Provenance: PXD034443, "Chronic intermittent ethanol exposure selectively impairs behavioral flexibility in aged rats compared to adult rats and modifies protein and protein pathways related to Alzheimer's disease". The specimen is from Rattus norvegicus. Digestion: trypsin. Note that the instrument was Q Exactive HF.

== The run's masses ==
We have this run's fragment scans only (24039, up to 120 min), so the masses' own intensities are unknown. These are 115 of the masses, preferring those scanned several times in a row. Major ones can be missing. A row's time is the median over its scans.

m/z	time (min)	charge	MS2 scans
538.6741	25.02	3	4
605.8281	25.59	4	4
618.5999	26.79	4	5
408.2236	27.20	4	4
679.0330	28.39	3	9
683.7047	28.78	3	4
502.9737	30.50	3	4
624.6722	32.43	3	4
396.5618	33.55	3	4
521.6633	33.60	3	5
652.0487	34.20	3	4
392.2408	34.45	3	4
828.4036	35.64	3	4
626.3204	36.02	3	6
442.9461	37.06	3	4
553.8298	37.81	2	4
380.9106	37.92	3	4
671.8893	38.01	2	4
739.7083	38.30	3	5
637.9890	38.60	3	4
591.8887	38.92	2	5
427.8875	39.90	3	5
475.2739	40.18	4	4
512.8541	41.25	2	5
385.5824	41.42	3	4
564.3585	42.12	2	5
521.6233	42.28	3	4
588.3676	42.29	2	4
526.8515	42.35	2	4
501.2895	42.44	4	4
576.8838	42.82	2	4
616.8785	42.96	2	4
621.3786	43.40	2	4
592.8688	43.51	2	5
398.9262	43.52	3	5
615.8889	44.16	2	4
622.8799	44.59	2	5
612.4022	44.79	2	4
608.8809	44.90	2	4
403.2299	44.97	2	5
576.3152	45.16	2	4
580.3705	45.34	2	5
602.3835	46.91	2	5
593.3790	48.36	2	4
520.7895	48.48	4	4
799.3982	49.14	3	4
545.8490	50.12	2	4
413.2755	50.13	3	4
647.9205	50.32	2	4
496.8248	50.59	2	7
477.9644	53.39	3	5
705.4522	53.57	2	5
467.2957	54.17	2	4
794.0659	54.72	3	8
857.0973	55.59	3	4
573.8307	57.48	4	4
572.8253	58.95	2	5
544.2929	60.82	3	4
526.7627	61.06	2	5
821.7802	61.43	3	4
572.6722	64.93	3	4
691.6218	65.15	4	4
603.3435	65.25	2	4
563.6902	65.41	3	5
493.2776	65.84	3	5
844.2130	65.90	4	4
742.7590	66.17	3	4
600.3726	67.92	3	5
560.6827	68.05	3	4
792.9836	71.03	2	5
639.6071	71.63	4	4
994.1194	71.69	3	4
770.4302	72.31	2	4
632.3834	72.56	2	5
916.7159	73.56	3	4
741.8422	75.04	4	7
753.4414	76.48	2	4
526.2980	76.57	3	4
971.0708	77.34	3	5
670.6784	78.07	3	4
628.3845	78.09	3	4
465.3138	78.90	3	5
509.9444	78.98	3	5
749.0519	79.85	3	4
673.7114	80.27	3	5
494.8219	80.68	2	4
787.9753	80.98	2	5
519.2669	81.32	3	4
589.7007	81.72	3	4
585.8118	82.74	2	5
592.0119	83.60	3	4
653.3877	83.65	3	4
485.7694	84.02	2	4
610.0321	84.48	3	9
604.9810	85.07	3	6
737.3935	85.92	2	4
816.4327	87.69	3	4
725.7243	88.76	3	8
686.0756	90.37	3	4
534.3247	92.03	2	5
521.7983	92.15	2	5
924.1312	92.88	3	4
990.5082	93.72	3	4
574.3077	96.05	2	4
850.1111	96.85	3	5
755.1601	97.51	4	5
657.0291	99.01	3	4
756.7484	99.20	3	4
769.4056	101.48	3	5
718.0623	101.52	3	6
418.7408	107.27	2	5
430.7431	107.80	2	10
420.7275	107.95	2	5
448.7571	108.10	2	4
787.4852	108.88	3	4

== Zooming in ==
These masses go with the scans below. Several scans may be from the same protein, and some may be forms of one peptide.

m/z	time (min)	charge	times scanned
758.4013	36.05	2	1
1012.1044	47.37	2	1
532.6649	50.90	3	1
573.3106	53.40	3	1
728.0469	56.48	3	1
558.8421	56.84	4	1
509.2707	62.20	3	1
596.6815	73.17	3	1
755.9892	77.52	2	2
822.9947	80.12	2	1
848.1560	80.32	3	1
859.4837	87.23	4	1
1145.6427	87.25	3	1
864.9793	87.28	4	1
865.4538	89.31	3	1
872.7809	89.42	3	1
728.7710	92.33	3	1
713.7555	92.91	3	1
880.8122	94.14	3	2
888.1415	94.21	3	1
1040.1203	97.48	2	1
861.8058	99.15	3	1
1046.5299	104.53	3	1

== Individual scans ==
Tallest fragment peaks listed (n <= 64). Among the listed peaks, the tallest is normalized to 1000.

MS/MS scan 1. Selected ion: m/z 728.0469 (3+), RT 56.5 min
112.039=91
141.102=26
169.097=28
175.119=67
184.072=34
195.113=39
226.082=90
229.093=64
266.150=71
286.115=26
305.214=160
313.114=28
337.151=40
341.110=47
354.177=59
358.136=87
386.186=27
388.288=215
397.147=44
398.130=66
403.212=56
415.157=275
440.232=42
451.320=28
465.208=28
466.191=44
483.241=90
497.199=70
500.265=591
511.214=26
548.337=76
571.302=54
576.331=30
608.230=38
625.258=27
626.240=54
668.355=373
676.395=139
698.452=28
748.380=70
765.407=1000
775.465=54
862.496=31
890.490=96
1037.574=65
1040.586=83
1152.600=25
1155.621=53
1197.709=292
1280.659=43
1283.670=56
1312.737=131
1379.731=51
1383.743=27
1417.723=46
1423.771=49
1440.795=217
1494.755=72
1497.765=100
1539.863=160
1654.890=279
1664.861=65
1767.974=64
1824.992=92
Matched peaks: 141.102: internal PA-CO, 169.097: internal PA, 175.119: y1, 195.113: internal PP, 226.082: b2-H2O, 229.093: internal NN, 266.150: internal PPA, 286.115: internal NNG, 305.214: cleaved tag, 341.110: b3-NH3, 358.136: b3, 386.186: y3-NH3, 397.147: b4-H2O, 398.130: b4-NH3, 403.212: y3, 415.157: b4, 483.241: y4-NH3, 500.265: y4, 511.214: b5-NH3, 548.337: internal DK[TMTpro], 571.302: y5, 625.258: b6-H2O, 626.240: b6-NH3, 668.355: y6, 676.395: internal QDK[TMTpro], 698.452: internal K[TMTpro]PPA, 748.380: y7-NH3, 765.407: y7, 775.465: internal VQDK[TMTpro], 1197.709: y8, 1312.737: y9, 1417.723: b10, 1423.771: y10-NH3, 1440.795: y10, 1539.863: y11, 1654.890: y12, 1664.861: b13-H2O, 1767.974: y13, 1824.992: y14
Candidates: {"[Acetyl]-SNNGLDVQDK[TMTpro]PPAPPMR": "high"}

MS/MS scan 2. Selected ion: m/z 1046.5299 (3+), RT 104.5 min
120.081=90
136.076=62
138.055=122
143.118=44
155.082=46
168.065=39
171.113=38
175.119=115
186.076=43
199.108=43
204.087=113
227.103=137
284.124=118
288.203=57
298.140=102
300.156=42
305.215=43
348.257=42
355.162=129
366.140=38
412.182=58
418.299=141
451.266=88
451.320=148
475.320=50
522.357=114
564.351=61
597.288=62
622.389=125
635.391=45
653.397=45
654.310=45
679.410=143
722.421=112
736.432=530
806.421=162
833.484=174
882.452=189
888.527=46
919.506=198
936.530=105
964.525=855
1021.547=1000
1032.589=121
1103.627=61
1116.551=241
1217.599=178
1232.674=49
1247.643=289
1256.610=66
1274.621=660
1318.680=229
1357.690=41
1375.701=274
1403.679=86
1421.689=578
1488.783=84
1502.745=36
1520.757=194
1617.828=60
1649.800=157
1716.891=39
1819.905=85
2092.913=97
Matched peaks: 120.081: immonium F, 136.076: immonium Y, 143.118: internal GL-CO, 155.082: internal GP, 171.113: internal GL, 175.119: y1, 199.108: internal PE-CO, 227.103: internal PE, 284.124: internal GPE, 288.203: y2, 298.140: internal PEA, 300.156: internal GLE, 305.215: cleaved tag, 355.162: internal GPEA, 418.299: b1, 451.266: y3, 475.320: b2, 564.351: y4, 597.288: internal PEAGLE, 622.389: b3, 635.391: y5, 679.410: b4, 722.421: y6, 736.432: b5, 833.484: b6, 882.452: y7, 936.530: a7, 964.525: b7, 1021.547: b8, 1116.551: y9, 1217.599: y10, 1247.643: b10, 1256.610: y11-H2O, 1274.621: y11, 1318.680: b11, 1357.690: b12-H2O, 1375.701: b12, 1403.679: y12-H2O, 1421.689: y12, 1488.783: b13, 1502.745: y13-H2O, 1520.757: y13, 1617.828: b14, 1649.800: y14, 1716.891: b15, 1819.905: y16
Candidates: {"[TMTpro]-LGFGGPMGPEAGLEVFGTAYC[Carbamidomethyl]SALYLR": "high"}

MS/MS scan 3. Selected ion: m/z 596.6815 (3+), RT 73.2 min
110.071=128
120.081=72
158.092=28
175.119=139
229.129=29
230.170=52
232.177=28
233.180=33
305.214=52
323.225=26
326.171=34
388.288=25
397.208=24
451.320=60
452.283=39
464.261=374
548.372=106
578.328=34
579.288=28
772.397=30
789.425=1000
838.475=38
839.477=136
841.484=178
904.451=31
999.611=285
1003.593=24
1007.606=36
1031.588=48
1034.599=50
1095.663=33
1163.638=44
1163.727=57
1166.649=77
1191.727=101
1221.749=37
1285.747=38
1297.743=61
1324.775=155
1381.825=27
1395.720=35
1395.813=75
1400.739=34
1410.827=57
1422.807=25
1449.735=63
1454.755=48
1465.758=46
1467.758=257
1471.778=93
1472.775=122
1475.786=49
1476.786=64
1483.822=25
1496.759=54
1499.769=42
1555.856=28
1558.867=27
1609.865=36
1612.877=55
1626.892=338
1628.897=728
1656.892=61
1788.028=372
Matched peaks: 120.081: immonium F, 158.092: y1-NH3, 175.119: y1, 229.129: y2-NH3, 305.214: cleaved tag, 326.171: internal DPL, 397.208: internal PLDA, 452.283: b1, 464.261: y4, 579.288: y5, 772.397: y7-NH3, 789.425: y7, 904.451: y8, 999.611: b3, 1191.727: b5-H2O, 1324.775: b6, 1395.813: b7, 1788.028: parent
Candidates: {"[TMTpro]-FK[TMTpro]DPLDAFAR": "high"}

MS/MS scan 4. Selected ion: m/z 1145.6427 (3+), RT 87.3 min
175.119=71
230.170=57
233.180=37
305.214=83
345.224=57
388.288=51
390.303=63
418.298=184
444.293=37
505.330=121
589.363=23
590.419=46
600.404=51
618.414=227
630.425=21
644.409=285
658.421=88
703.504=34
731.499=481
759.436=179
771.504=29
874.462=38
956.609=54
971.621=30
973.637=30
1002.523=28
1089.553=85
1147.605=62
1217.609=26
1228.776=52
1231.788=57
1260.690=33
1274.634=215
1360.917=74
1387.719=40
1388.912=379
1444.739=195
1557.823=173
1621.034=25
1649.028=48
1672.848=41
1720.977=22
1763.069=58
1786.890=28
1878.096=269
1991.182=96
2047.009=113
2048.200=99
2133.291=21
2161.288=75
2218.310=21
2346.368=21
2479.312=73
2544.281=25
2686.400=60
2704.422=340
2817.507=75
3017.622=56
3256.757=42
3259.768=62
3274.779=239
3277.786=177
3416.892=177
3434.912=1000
Matched peaks: 175.119: y1, 305.214: cleaved tag, 345.224: y3, 390.303: a1, 418.298: b1, 444.293: y4, 505.330: b2, 590.419: a3, 600.404: b3-H2O, 618.414: b3, 644.409: y6, 658.421: internal PQK[TMTpro], 703.504: a4, 731.499: b4, 759.436: y7, 771.504: internal LPQK[TMTpro], 874.462: y8, 956.609: b6, 1002.523: y9, 1089.553: y10, 1217.609: y11, 1274.634: y12, 1360.917: a7, 1387.719: y13, 1388.912: b7, 1444.739: y14, 1557.823: y15, 1621.034: a9, 1649.028: b9, 1672.848: y16, 1763.069: b10, 1786.890: y17, 1878.096: b11, 1991.182: b12, 2047.009: y19, 2048.200: b13, 2133.291: a14, 2161.288: b14, 2218.310: b15, 2346.368: b16, 2479.312: y20, 2686.400: y22-H2O, 2704.422: y22, 2817.507: y23, 3017.622: y25, 3434.912: parent
Candidates: {"[TMTpro]-ISILPQK[TMTpro]PYNDIGIGQSQDDSIVGLR": "high"}

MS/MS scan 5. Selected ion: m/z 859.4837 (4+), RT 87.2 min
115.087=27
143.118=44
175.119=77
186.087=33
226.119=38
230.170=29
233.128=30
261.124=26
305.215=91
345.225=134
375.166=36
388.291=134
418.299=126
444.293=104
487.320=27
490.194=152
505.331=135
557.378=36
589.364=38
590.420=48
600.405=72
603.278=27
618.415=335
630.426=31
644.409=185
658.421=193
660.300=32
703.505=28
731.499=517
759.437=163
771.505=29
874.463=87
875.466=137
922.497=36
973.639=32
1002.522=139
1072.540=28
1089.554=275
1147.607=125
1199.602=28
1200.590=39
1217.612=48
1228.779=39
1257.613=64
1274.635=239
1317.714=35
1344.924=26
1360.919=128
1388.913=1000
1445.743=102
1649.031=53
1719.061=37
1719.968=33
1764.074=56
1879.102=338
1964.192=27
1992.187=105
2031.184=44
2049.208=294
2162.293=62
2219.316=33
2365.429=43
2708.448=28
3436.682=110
Same neutral mass as scan 4, in a different charge state and at about the same time. Recurring here: scan 4's y4, y6, y7, y8, y9, y10, y11 and y12.
Matched peaks: 175.119: y1, 186.087: internal GQ, 226.119: internal PQ, 233.128: internal PY-CO, 261.124: internal PY, 305.215: cleaved tag, 345.225: y3, 375.166: internal PYN, 418.299: b1, 444.293: y4, 487.320: b2-H2O, 490.194: internal PYND, 505.331: b2, 557.378: y5, 590.420: a3, 600.405: b3-H2O, 603.278: internal PYNDI, 618.415: b3, 644.409: y6, 658.421: internal PQK[TMTpro], 660.300: internal PYNDIG, 703.505: a4, 731.499: b4, 759.437: y7, 771.505: internal LPQK[TMTpro], 874.463: y8, 1002.522: y9, 1089.554: y10, 1199.602: y11-H2O, 1200.590: y11-NH3, 1217.612: y11, 1257.613: y12-NH3, 1274.635: y12, 1360.919: a7, 1388.913: b7, 1649.031: b9, 2031.184: b13-NH3
Candidates: {"[TMTpro]-ISILPQK[TMTpro]PYNDIGIGQSQDDSIVGLR": "high"}

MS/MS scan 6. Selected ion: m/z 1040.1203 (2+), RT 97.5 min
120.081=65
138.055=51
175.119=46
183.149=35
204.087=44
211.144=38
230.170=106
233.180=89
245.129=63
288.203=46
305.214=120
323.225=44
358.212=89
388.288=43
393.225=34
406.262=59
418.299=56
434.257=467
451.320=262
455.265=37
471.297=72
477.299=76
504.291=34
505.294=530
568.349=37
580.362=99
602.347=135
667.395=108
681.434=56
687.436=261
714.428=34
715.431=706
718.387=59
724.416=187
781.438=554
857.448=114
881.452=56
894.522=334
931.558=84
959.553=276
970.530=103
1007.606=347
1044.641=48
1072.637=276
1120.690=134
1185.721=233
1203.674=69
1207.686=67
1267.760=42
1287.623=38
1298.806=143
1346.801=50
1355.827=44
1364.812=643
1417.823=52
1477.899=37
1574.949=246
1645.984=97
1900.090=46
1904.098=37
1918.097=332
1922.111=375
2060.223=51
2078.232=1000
Matched peaks: 120.081: immonium F, 183.149: internal PL-CO, 211.144: internal PL, 245.129: internal PF, 305.214: cleaved tag, 358.212: internal LPF, 406.262: a1, 434.257: b1, 451.320: y1, 455.265: internal PLPF, 471.297: internal LPFI, 477.299: a2, 505.294: b2, 568.349: internal PLPFI, 580.362: y2, 602.347: b3, 667.395: y3, 681.434: internal PLPFIL, 687.436: a4, 715.431: b4, 724.416: y4, 781.438: y5, 894.522: y6, 931.558: a6, 959.553: b6, 1007.606: y7, 1044.641: a7, 1072.637: b7, 1120.690: y8, 1185.721: b8, 1267.760: y9, 1298.806: b9, 1346.801: y10-H2O, 1355.827: b10, 1364.812: y10, 1477.899: y11, 1574.949: y12, 1645.984: y13
Candidates: {"[TMTpro]-EAPLPFILLGGSEK[TMTpro]": "high"}

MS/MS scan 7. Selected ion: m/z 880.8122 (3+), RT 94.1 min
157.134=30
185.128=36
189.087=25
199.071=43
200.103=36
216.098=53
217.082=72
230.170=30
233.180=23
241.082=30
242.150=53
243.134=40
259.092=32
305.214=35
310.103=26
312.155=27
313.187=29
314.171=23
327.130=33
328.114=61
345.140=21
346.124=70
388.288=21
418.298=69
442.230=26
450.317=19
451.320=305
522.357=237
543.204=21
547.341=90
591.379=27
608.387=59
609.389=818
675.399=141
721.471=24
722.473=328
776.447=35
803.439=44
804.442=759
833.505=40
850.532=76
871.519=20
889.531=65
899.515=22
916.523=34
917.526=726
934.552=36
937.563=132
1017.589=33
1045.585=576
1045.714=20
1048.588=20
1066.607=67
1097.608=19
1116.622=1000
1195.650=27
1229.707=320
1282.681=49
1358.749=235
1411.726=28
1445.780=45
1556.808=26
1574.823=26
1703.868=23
Matched peaks: 157.134: internal AL-CO, 185.128: internal AL, 189.087: internal ES-CO, 199.071: internal ES-H2O, 200.103: internal QA, 216.098: internal SQ, 217.082: internal ES, 241.082: internal EE-H2O, 242.150: internal IQ, 243.134: internal EI, 259.092: internal EE, 305.214: cleaved tag, 313.187: internal IQA, 314.171: internal ALE, 327.130: internal ESQ-H2O, 328.114: internal ESE-H2O, 345.140: internal ESQ, 346.124: internal ESE, 418.298: b1, 442.230: internal EIQA, 451.320: y1, 522.357: y2, 547.341: b2, 591.379: y3-H2O, 609.389: y3, 675.399: b3, 722.473: y4, 776.447: a4, 804.442: b4, 833.505: y5-NH3, 850.532: y5, 889.531: a5, 899.515: b5-H2O, 917.526: b5, 937.563: y6, 1017.589: a6, 1045.585: b6, 1048.588: y7-H2O, 1066.607: y7, 1116.622: b7, 1195.650: y8, 1229.707: b8, 1282.681: y9, 1358.749: b9, 1411.726: y10, 1445.780: b10, 1556.808: b11-H2O, 1574.823: b11, 1703.868: b12
Candidates: {"[TMTpro]-LEQEIQALESEESQISAK[TMTpro]": "high"}

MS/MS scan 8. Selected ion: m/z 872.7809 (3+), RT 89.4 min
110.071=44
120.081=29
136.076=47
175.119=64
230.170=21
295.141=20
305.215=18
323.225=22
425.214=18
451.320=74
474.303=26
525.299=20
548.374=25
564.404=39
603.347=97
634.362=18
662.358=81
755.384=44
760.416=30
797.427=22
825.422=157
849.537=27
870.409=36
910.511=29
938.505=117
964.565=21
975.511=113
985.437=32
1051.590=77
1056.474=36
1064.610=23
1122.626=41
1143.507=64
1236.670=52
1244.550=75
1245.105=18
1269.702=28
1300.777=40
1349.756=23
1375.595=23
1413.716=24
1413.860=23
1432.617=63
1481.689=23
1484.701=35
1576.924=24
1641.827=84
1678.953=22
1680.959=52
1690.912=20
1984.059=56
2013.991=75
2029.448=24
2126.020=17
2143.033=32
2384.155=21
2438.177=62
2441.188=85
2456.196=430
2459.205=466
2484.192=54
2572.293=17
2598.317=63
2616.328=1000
Matched peaks: 175.119: y1, 305.215: cleaved tag, 474.303: y4, 603.347: y5, 975.511: y9, 1413.716: b10, 1641.827: b12, 2013.991: b16, 2126.020: y19, 2143.033: b17, 2616.328: parent
Candidates: {"[TMTpro]-SVNVSLTQEELDSGLDELSVR with a sodium ion in place of a proton (+21.982 Da) (unlocalised)": "very low"}

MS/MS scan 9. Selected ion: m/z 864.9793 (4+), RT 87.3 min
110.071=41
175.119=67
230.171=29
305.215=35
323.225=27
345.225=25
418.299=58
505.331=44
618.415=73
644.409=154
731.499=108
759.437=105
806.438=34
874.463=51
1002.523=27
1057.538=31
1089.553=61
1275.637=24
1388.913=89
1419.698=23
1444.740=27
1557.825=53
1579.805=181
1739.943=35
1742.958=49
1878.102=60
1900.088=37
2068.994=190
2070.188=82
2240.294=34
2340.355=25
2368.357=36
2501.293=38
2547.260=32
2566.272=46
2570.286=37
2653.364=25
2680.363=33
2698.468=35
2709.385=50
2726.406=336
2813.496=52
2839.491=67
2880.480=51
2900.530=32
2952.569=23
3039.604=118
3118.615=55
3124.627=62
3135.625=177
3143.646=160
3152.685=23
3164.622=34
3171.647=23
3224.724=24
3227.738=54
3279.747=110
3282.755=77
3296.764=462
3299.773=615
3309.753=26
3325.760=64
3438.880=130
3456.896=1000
Relative to scan 4, this peptide measures about 21.98 Da heavier. Shared peaks include that scan's y3, y6, y7, y8, y9, y10, y14 and y15. Moved by the same mass: scan 4's b11 to 1900.088, b13 to 2070.188, b15 to 2240.294, b16 to 2368.357, y19 to 2068.994.
Matched peaks: 175.119: y1, 305.215: cleaved tag, 345.225: y3, 418.299: b1, 505.331: b2, 618.415: b3, 644.409: y6, 731.499: b4, 759.437: y7, 874.463: y8, 1002.523: y9, 1089.553: y10, 1388.913: b7, 1444.740: y14, 1557.825: y15, 1900.088: b11, 2068.994: y19, 2070.188: b13, 2240.294: b15, 2340.355: a16, 2368.357: b16, 2501.293: y20, 2698.468: b19, 2709.385: y22-NH3, 2726.406: y22, 2813.496: b20, 2839.491: y23, 2900.530: b21, 2952.569: y24, 3039.604: y25, 3152.685: b24-NH3, 3456.896: parent
Candidates: {"[TMTpro]-ISILPQK[TMTpro]PYNDIGIGQSQDDSIVGLR plus a sodium ion in place of a proton (+21.982 Da), site not determined": "fairly high"}

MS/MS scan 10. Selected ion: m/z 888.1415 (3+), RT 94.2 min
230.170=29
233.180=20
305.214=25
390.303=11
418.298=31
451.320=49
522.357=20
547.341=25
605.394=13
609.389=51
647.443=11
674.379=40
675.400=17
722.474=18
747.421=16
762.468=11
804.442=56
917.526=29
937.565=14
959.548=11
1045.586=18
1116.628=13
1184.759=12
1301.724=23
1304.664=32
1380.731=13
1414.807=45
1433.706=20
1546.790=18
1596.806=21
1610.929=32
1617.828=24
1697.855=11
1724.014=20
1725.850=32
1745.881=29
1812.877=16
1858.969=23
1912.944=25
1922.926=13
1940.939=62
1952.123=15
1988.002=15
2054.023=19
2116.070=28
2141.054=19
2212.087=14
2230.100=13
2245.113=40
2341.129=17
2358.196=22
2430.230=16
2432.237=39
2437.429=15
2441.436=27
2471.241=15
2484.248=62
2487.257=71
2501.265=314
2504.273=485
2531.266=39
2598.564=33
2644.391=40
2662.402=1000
Compared with scan 7, this peptide measures about 21.99 Da heavier. Shared peaks include scan 7's b5, b6, b7, y1, y2, y3, y4 and y6. Shifted by that mass: that scan's b9 to 1380.731, b11 to 1596.806, b12 to 1725.850, y10 to 1433.706.
Matched peaks: 305.214: cleaved tag, 390.303: a1, 418.298: b1, 451.320: y1, 522.357: y2, 547.341: b2, 609.389: y3, 675.400: b3, 722.474: y4, 804.442: b4, 917.526: b5, 937.565: y6, 1045.586: b6, 1116.628: b7, 1380.731: b9, 1433.706: y10, 1546.790: y11, 1596.806: b11, 1617.828: y12, 1697.855: a12, 1725.850: b12, 1745.881: y13, 1812.877: b13, 1858.969: y14, 1912.944: a14, 1922.926: b14-H2O, 1940.939: b14, 1988.002: y15, 2054.023: b15, 2116.070: y16, 2141.054: b16, 2212.087: b17, 2245.113: y17, 2662.402: parent
Candidates: {"[TMTpro]-LEQEIQALESEESQISAK[TMTpro] plus a sodium ion in place of a proton (+21.982 Da), site not determined": "fairly high"}

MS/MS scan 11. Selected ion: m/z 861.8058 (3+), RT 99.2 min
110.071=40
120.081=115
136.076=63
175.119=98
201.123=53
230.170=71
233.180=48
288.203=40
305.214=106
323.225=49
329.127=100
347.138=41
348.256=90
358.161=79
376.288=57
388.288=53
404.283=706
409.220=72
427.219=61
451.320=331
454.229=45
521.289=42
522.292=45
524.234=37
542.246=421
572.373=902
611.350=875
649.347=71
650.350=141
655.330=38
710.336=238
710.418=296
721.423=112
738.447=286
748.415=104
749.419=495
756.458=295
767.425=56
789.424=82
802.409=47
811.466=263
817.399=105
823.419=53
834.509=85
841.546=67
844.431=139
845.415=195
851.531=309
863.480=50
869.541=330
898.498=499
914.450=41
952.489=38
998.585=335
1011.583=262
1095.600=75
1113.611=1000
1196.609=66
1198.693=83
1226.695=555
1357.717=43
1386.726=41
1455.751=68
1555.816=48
Matched peaks: 201.123: internal SI, 305.214: cleaved tag, 329.127: internal C[Carbamidomethyl]SV-H2O, 347.138: internal C[Carbamidomethyl]SV, 358.161: internal IED, 376.288: a1, 404.283: b1, 427.219: internal PSIE, 451.320: y1, 542.246: internal PSIED, 572.373: b3, 611.350: y2, 655.330: internal PSIEDI, 710.418: y3, 738.447: b5-H2O, 756.458: b5, 811.466: y4, 841.546: a6, 851.531: b6-H2O, 869.541: b6, 898.498: y5, 998.585: b7, 1011.583: y6, 1095.600: b8-H2O, 1113.611: b8, 1198.693: a9, 1226.695: b9, 1357.717: y9, 1386.726: b10, 1455.751: b11-H2O
Candidates: {"[TMTpro]-VPAPSIEDIC[Carbamidomethyl]SVLSTVC[Carbamidomethyl]K[TMTpro]": "high"}

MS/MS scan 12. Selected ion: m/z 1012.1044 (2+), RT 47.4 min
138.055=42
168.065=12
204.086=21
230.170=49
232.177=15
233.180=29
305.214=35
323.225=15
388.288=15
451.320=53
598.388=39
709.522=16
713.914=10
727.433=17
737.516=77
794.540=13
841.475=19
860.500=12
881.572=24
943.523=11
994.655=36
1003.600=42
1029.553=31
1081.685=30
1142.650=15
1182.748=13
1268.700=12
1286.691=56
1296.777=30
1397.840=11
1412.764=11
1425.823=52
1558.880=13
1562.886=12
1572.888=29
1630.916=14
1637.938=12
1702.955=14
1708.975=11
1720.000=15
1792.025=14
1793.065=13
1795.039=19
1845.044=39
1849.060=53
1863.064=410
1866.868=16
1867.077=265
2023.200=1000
Matched peaks: 305.214: cleaved tag, 451.320: y1, 598.388: y2, 709.522: a1, 727.433: y3, 737.516: b1, 794.540: b2, 841.475: y4, 881.572: b3, 994.655: b4, 1003.600: parent-NH3^2, 1029.553: y6, 1081.685: b5, 1286.691: y9, 1296.777: b7, 1425.823: b8, 1572.888: b9, 2023.200: parent
Candidates: {"[TMTpro]-K[TMTpro]GSLSTNEFK[TMTpro]": "high"}

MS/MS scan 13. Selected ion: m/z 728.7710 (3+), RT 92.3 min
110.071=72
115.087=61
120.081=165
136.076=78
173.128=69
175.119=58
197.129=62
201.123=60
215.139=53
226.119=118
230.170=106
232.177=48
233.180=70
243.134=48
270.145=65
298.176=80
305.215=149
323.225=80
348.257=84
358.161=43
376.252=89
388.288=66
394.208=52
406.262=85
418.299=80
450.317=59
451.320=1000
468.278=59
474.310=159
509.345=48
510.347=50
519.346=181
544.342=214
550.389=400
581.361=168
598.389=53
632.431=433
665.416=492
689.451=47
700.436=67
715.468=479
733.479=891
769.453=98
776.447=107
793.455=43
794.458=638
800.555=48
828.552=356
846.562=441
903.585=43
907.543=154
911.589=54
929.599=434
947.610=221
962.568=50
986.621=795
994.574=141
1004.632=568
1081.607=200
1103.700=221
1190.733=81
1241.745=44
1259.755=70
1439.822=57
Matched peaks: 173.128: internal SL-CO, 197.129: internal LT-H2O, 201.123: internal SL, 215.139: internal LT, 243.134: internal LE, 305.215: cleaved tag, 358.161: internal LED, 406.262: b1, 451.320: y1, 519.346: b2, 550.389: y2, 632.431: b3, 665.416: y3, 715.468: b4-H2O, 733.479: b4, 776.447: y4-H2O, 794.458: y4, 828.552: b5-H2O, 846.562: b5, 907.543: y5, 929.599: b6-H2O, 947.610: b6, 986.621: b7-H2O, 994.574: y6, 1004.632: b7, 1081.607: y7, 1103.700: b8, 1190.733: b9, 1259.755: b10-H2O
Candidates: {"[TMTpro]-TILTLTGVSSLEDVK[TMTpro]": "high"}

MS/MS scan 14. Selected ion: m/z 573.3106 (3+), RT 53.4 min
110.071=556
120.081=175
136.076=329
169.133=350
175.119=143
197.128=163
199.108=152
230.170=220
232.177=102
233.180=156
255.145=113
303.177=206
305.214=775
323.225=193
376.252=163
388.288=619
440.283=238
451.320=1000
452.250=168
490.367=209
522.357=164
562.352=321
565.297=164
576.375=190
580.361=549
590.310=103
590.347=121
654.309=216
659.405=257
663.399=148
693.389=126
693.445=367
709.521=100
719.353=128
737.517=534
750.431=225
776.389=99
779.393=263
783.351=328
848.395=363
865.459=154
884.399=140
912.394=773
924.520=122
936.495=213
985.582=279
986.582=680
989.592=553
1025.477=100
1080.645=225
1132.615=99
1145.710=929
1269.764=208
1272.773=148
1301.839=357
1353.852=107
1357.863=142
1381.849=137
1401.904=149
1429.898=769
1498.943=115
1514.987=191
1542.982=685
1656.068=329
Matched peaks: 305.214: cleaved tag, 451.320: y1, 452.250: b1, 562.352: y2-H2O, 580.361: y2, 590.310: b3-CH4SO, 654.309: b3, 693.445: y3, 719.353: b4-CH4SO, 783.351: b4, 848.395: b5-CH4SO, 884.399: a5, 912.394: b5, 1025.477: b6
Candidates: {"[TMTpro]-M[Oxidation]SDEEILEK[TMTpro]": "high"}

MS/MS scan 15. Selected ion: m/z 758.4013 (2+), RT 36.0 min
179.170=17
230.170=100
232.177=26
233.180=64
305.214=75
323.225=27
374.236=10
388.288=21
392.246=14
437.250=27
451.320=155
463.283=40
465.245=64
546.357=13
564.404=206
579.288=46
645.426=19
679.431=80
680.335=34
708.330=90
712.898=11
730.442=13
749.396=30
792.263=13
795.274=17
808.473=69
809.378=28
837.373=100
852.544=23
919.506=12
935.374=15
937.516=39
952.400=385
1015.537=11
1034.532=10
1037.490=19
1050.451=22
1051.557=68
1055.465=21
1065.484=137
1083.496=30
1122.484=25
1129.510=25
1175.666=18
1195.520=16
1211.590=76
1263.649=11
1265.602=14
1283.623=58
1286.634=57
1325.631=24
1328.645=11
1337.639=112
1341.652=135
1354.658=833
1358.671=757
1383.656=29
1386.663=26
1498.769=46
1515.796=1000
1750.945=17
Matched peaks: 305.214: cleaved tag, 437.250: a1, 451.320: y1, 465.245: b1, 564.404: y2, 579.288: b2, 679.431: y3, 680.335: a3, 708.330: b3, 749.396: parent-H2O^2, 808.473: y4, 809.378: a4, 837.373: b4, 919.506: y5-H2O, 935.374: b5-NH3, 937.516: y5, 952.400: b5, 1034.532: y6-NH3, 1037.490: a6, 1051.557: y6, 1065.484: b6, 1515.796: parent
Candidates: {"[TMTpro]-C[Carbamidomethyl]NEEDLK[TMTpro]": "high"}

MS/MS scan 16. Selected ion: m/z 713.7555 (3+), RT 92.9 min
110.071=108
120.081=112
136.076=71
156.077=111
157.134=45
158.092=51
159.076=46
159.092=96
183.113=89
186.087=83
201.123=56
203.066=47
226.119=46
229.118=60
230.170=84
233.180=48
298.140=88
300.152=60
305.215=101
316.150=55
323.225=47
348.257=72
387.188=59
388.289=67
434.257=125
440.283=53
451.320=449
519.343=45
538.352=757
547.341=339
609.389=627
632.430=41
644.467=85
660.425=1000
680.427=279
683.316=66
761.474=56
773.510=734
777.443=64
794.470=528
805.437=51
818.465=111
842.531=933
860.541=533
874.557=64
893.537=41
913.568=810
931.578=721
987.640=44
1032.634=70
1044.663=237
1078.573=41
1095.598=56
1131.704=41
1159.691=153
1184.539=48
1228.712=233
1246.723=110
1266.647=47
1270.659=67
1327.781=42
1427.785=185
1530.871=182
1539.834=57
Matched peaks: 158.092: internal NA-CO, 159.076: internal SA, 183.113: internal LS-H2O, 186.087: internal NA, 201.123: internal LS, 203.066: internal DS, 229.118: internal ID, 298.140: internal IDS-H2O, 305.215: cleaved tag, 316.150: internal IDS, 387.188: internal SAID, 434.257: b1, 451.320: y1, 519.343: a2, 538.352: y2, 547.341: b2, 609.389: y3, 632.430: a3, 660.425: b3, 680.427: y4, 773.510: b4, 777.443: y5-NH3, 794.470: y5, 842.531: b5-H2O, 860.541: b5, 893.537: y6, 913.568: b6-H2O, 931.578: b6, 1044.663: b7, 1078.573: y8-NH3, 1095.598: y8, 1159.691: b8, 1228.712: b9-H2O, 1246.723: b9, 1327.781: b10-H2O, 1530.871: b12
Candidates: {"[TMTpro]-ELLLSAIDSVNAASK[TMTpro]": "high"}

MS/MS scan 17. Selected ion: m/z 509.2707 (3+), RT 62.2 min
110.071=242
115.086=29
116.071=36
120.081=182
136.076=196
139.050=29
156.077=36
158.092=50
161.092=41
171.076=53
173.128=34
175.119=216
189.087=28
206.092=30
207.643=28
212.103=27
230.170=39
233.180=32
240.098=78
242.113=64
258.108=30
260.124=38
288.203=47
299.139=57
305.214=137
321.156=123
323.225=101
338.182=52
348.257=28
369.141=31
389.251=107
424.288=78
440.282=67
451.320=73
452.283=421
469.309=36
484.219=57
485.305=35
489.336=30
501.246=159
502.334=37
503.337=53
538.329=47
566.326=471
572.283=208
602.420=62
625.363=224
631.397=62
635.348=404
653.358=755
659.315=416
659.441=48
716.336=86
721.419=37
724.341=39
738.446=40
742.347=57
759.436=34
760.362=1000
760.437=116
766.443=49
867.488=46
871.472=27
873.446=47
Matched peaks: 120.081: immonium F, 136.076: immonium Y, 158.092: y1-NH3, 161.092: internal TS-CO, 171.076: internal TS-H2O, 175.119: y1, 189.087: internal TS, 242.113: internal TSA-H2O, 260.124: internal TSA, 305.214: cleaved tag, 321.156: y2-NH3, 338.182: y2, 424.288: a1, 452.283: b1, 484.219: y3-NH3, 501.246: y3, 538.329: a2, 566.326: b2, 572.283: y4, 625.363: a3, 635.348: b3-H2O, 653.358: b3, 659.315: y5, 738.446: a4, 742.347: y6-H2O, 760.362: y6, 766.443: b4, 867.488: b5, 873.446: y7
Candidates: {"[TMTpro]-FNSITSAYYR": "high"}

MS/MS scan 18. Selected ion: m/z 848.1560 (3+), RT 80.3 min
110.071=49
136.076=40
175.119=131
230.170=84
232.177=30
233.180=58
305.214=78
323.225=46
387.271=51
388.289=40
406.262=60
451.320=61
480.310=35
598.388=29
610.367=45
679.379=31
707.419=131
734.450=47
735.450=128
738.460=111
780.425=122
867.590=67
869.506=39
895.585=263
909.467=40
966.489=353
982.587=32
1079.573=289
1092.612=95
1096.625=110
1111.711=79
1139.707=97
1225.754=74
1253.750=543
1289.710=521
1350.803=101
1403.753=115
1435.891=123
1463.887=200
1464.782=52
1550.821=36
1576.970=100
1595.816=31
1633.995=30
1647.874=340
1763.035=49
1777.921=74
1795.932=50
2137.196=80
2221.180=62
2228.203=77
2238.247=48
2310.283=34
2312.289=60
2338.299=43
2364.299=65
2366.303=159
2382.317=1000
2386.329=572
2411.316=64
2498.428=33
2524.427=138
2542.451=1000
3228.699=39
Matched peaks: 136.076: immonium Y, 175.119: y1, 305.214: cleaved tag, 387.271: y3, 406.262: b1, 679.379: y5, 734.450: internal GK[TMTpro]PF, 780.425: y6, 867.590: a3, 895.585: b3, 909.467: y7, 966.489: y8, 1079.573: y9, 1111.711: a5, 1139.707: b5, 1225.754: a6, 1253.750: b6, 1289.710: y11, 1350.803: b7, 1403.753: y12, 1435.891: a8, 1463.887: b8, 1550.821: y13, 1576.970: b9, 1633.995: b10, 1647.874: y14, 1763.035: b11, 2137.196: y16, 2542.451: parent
Candidates: {"[TMTpro]-TGK[TMTpro]PFNPLLGETYELVR": "high"}

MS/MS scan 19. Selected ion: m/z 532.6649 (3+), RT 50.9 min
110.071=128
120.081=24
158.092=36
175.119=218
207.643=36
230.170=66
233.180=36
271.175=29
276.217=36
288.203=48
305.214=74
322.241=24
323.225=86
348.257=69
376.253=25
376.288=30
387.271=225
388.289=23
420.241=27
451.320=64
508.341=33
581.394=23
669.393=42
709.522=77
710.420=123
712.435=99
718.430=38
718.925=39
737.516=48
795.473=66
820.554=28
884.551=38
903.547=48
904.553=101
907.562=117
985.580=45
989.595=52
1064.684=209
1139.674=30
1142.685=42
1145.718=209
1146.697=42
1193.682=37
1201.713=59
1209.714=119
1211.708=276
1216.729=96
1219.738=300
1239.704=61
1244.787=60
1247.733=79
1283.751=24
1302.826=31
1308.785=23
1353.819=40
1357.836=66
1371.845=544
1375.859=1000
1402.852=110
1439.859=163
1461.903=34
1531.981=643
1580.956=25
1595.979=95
Matched peaks: 158.092: y1-NH3, 175.119: y1, 271.175: y2-NH3, 288.203: y2, 305.214: cleaved tag, 387.271: y3, 709.522: a1, 712.435: y6, 737.516: b1, 795.473: y7-CH4SO, 820.554: b2-CH4SO, 884.551: b2, 1145.718: b5-CH4SO, 1209.714: b5, 1244.787: b6-CH4SO, 1308.785: b6, 1595.979: parent
Candidates: {"[TMTpro]-K[TMTpro]M[Oxidation]PLDVLR": "fairly high"}

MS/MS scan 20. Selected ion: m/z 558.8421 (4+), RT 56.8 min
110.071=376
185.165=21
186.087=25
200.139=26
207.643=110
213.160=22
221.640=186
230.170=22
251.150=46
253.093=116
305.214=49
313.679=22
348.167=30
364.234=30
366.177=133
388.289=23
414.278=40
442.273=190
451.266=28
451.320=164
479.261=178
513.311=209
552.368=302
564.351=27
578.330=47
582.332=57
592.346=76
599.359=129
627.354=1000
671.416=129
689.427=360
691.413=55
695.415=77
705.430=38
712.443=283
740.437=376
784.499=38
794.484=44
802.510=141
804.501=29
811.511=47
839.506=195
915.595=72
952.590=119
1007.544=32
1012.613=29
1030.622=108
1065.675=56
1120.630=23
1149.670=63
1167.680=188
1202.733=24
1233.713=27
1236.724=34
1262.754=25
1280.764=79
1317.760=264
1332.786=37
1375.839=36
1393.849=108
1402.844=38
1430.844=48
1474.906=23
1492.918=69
Matched peaks: 110.071: immonium H, 185.165: internal IV-CO, 186.087: internal AN, 213.160: internal IV, 221.640: b1^2, 251.150: internal LH, 253.093: internal HD, 305.214: cleaved tag, 364.234: internal LLH, 366.177: internal LHD, 414.278: a1, 442.273: b1, 451.320: y1, 479.261: internal LLHD, 513.311: b2, 552.368: y2, 599.359: a3, 627.354: b3, 671.416: y3-H2O, 689.427: y3, 712.443: a4, 740.437: b4, 784.499: y4-H2O, 802.510: y4, 811.511: a5, 839.506: b5, 915.595: y5, 952.590: b6, 1012.613: y6-H2O, 1030.622: y6, 1065.675: b7, 1149.670: y7-H2O, 1167.680: y7, 1202.733: b8, 1262.754: y8-H2O, 1280.764: y8, 1317.760: b9, 1375.839: y9-H2O, 1393.849: y9, 1402.844: a10, 1430.844: b10, 1474.906: y10-H2O, 1492.918: y10
Candidates: {"[TMTpro]-HANIVLLHDIIHTK[TMTpro]": "high"}

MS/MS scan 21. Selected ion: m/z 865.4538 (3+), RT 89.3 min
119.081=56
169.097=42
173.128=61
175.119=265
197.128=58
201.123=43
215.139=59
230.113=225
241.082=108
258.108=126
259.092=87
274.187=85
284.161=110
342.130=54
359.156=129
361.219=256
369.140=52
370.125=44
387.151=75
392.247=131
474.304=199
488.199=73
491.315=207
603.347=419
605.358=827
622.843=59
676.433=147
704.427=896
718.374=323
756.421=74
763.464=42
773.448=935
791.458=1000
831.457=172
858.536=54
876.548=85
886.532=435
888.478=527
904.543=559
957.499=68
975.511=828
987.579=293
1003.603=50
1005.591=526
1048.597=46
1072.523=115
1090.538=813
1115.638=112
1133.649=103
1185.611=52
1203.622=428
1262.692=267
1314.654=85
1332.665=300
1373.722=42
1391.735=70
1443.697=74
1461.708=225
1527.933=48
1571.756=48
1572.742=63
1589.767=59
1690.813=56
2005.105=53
Matched peaks: 173.128: internal SL-CO, 175.119: y1, 197.128: internal LT-H2O, 201.123: internal SL, 215.139: internal LT, 230.113: internal TQ, 241.082: internal EE-H2O, 258.108: internal QE, 259.092: internal EE, 274.187: y2, 359.156: internal TQE, 361.219: y3, 369.140: internal QEE-H2O, 387.151: internal QEE, 392.247: b1, 474.304: y4, 488.199: internal TQEE, 491.315: b2, 603.347: y5, 605.358: b3, 676.433: a4, 704.427: b4, 718.374: y6, 763.464: a5, 773.448: b5-H2O, 791.458: b5, 831.457: y7, 876.548: a6, 886.532: b6-H2O, 888.478: y8, 904.543: b6, 957.499: y9-H2O, 975.511: y9, 987.579: b7-H2O, 1005.591: b7, 1072.523: y10-H2O, 1090.538: y10, 1115.638: b8-H2O, 1133.649: b8, 1185.611: y11-H2O, 1203.622: y11, 1262.692: b9, 1314.654: y12-H2O, 1332.665: y12, 1373.722: b10-H2O, 1391.735: b10, 1443.697: y13-H2O, 1461.708: y13, 1571.756: y14-H2O, 1572.742: y14-NH3, 1589.767: y14, 1690.813: y15
Candidates: {"[TMTpro]-SVNVSLTQEELDSGLDELSVR": "high"}

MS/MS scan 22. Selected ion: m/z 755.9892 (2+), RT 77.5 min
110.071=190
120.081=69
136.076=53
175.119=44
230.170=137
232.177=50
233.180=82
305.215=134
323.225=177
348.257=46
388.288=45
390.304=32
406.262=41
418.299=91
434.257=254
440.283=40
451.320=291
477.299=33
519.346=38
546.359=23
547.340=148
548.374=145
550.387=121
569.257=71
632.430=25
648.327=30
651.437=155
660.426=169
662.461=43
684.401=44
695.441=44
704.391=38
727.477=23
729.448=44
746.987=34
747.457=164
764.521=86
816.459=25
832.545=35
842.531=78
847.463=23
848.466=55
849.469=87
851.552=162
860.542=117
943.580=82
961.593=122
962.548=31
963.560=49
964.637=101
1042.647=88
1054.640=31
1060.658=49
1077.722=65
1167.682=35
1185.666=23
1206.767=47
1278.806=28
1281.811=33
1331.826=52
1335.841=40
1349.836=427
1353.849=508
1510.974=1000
Matched peaks: 305.215: cleaved tag, 406.262: a1, 434.257: b1, 451.320: y1, 519.346: a2, 547.340: b2, 550.387: y2, 632.430: a3, 651.437: y3, 660.426: b3, 729.448: b4-H2O, 746.987: parent-H2O^2, 747.457: b4, 764.521: y4, 832.545: a5, 842.531: b5-H2O, 851.552: y5, 860.542: b5, 943.580: b6-H2O, 961.593: b6, 964.637: y6, 1042.647: b7-H2O, 1060.658: b7, 1077.722: y7, 1510.974: parent
Candidates: {"[TMTpro]-EILSLTVK[TMTpro]": "high"}

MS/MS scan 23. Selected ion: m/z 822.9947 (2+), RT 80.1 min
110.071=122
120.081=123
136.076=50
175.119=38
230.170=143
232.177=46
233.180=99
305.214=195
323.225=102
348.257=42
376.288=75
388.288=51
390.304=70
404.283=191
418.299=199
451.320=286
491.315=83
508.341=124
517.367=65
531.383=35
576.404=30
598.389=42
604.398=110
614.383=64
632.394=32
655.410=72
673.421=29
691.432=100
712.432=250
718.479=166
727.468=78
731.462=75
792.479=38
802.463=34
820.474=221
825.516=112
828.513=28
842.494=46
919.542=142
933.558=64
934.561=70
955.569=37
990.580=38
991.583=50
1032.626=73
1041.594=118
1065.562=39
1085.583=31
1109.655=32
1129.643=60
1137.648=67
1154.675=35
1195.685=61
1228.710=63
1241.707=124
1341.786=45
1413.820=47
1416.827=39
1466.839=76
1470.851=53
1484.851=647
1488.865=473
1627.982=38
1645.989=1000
Matched peaks: 120.081: immonium F, 305.214: cleaved tag, 376.288: a1, 404.283: b1, 451.320: y1, 491.315: b2, 508.341: y2, 576.404: a3, 604.398: b3, 655.410: y3, 673.421: b4-H2O, 691.432: b4, 712.432: y4, 792.479: a5, 802.463: b5-H2O, 820.474: b5, 825.516: y5, 933.558: b6, 934.561: b6 isotope, 990.580: b7, 1041.594: y7, 1109.655: a8, 1137.648: b8, 1154.675: y8, 1241.707: y9
Candidates: {"[TMTpro]-VSLSEIGFGK[TMTpro]": "high"}

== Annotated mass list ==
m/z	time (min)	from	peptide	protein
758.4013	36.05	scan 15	[TMTpro]-C[Carbamidomethyl]NEEDLK[TMTpro]	Tollip
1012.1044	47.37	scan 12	[TMTpro]-K[TMTpro]GSLSTNEFK[TMTpro]	S100a13
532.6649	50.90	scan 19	[TMTpro]-K[TMTpro]M[Oxidation]PLDVLR	Rab12
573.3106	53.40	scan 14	[TMTpro]-M[Oxidation]SDEEILEK[TMTpro]	Pak1
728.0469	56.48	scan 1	[Acetyl]-SNNGLDVQDK[TMTpro]PPAPPMR	Pak1
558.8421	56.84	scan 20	[TMTpro]-HANIVLLHDIIHTK[TMTpro]	a variant or close relative of Usp11
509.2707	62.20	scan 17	[TMTpro]-FNSITSAYYR	Rab12
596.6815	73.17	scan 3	[TMTpro]-FK[TMTpro]DPLDAFAR	Adap1
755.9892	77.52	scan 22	[TMTpro]-EILSLTVK[TMTpro]	Traf6
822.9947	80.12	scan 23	[TMTpro]-VSLSEIGFGK[TMTpro]	Usp11
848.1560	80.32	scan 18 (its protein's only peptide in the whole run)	[TMTpro]-TGK[TMTpro]PFNPLLGETYELVR	Osbpl1a (rests on one peptide)
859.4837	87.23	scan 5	[TMTpro]-ISILPQK[TMTpro]PYNDIGIGQSQDDSIVGLR	Rapgef2
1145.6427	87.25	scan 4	[TMTpro]-ISILPQK[TMTpro]PYNDIGIGQSQDDSIVGLR	Rapgef2
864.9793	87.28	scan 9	[TMTpro]-ISILPQK[TMTpro]PYNDIGIGQSQDDSIVGLR plus a sodium ion in place of a proton (+21.982 Da), site not determined	Rapgef2
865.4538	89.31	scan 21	[TMTpro]-SVNVSLTQEELDSGLDELSVR	Pakap
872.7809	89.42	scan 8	[TMTpro]-SVNVSLTQEELDSGLDELSVR and a sodium ion in place of a proton (+21.982 Da), position not fixed by the fragments (only a guess)	Pakap, if the peptide is right
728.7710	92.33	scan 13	[TMTpro]-TILTLTGVSSLEDVK[TMTpro]	Pgp
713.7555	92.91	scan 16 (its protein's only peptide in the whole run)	[TMTpro]-ELLLSAIDSVNAASK[TMTpro]	Nop2 (rests on one peptide)
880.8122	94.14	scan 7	[TMTpro]-LEQEIQALESEESQISAK[TMTpro]	Pakap
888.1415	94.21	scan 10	[TMTpro]-LEQEIQALESEESQISAK[TMTpro] and a sodium ion in place of a proton (+21.982 Da), position not fixed by the fragments	Pakap
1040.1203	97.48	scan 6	[TMTpro]-EAPLPFILLGGSEK[TMTpro]	Rapgef2
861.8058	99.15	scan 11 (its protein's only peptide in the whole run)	[TMTpro]-VPAPSIEDIC[Carbamidomethyl]SVLSTVC[Carbamidomethyl]K[TMTpro]	Rfc3 (rests on one peptide)
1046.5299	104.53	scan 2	[TMTpro]-LGFGGPMGPEAGLEVFGTAYC[Carbamidomethyl]SALYLR	Pgp

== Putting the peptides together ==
- Scans 1 and 14: 2 peptides of Serine/threonine-protein kinase PAK 1 (Pak1, P35465). These scans cover residues 2-18 and 247-255 of its 544 residues.
- Scans 2 and 13: 2 peptides of Glycerol-3-phosphate phosphatase (Pgp, D3ZDK7). These scans cover residues 84-110 and 276-290 of its 321 residues.
- Scans 4, 5, 6 and 9: 2 peptides of Rap guanine nucleotide exchange factor 2 (Rapgef2, F1M386). These scans cover residues 394-407 and 542-567 of its 1496 residues.
- Scans 7, 10 and 21: 2 peptides of Paralemmin A kinase anchor protein (Pakap, A0A8I6A5A3). These scans cover residues 89-106 and 901-921 of its 1299 residues. Scan 8 may belong here too.
- Scans 17 and 19: 2 peptides of Ras-related protein Rab-12 (Rab12, P35284). These scans cover residues 103-112 and 206-213 of its 243 residues.
- Scans 20 and 23: 2 peptides of ubiquitinyl hydrolase 1 (Usp11, A0A8L2QN44) or of its close relatives.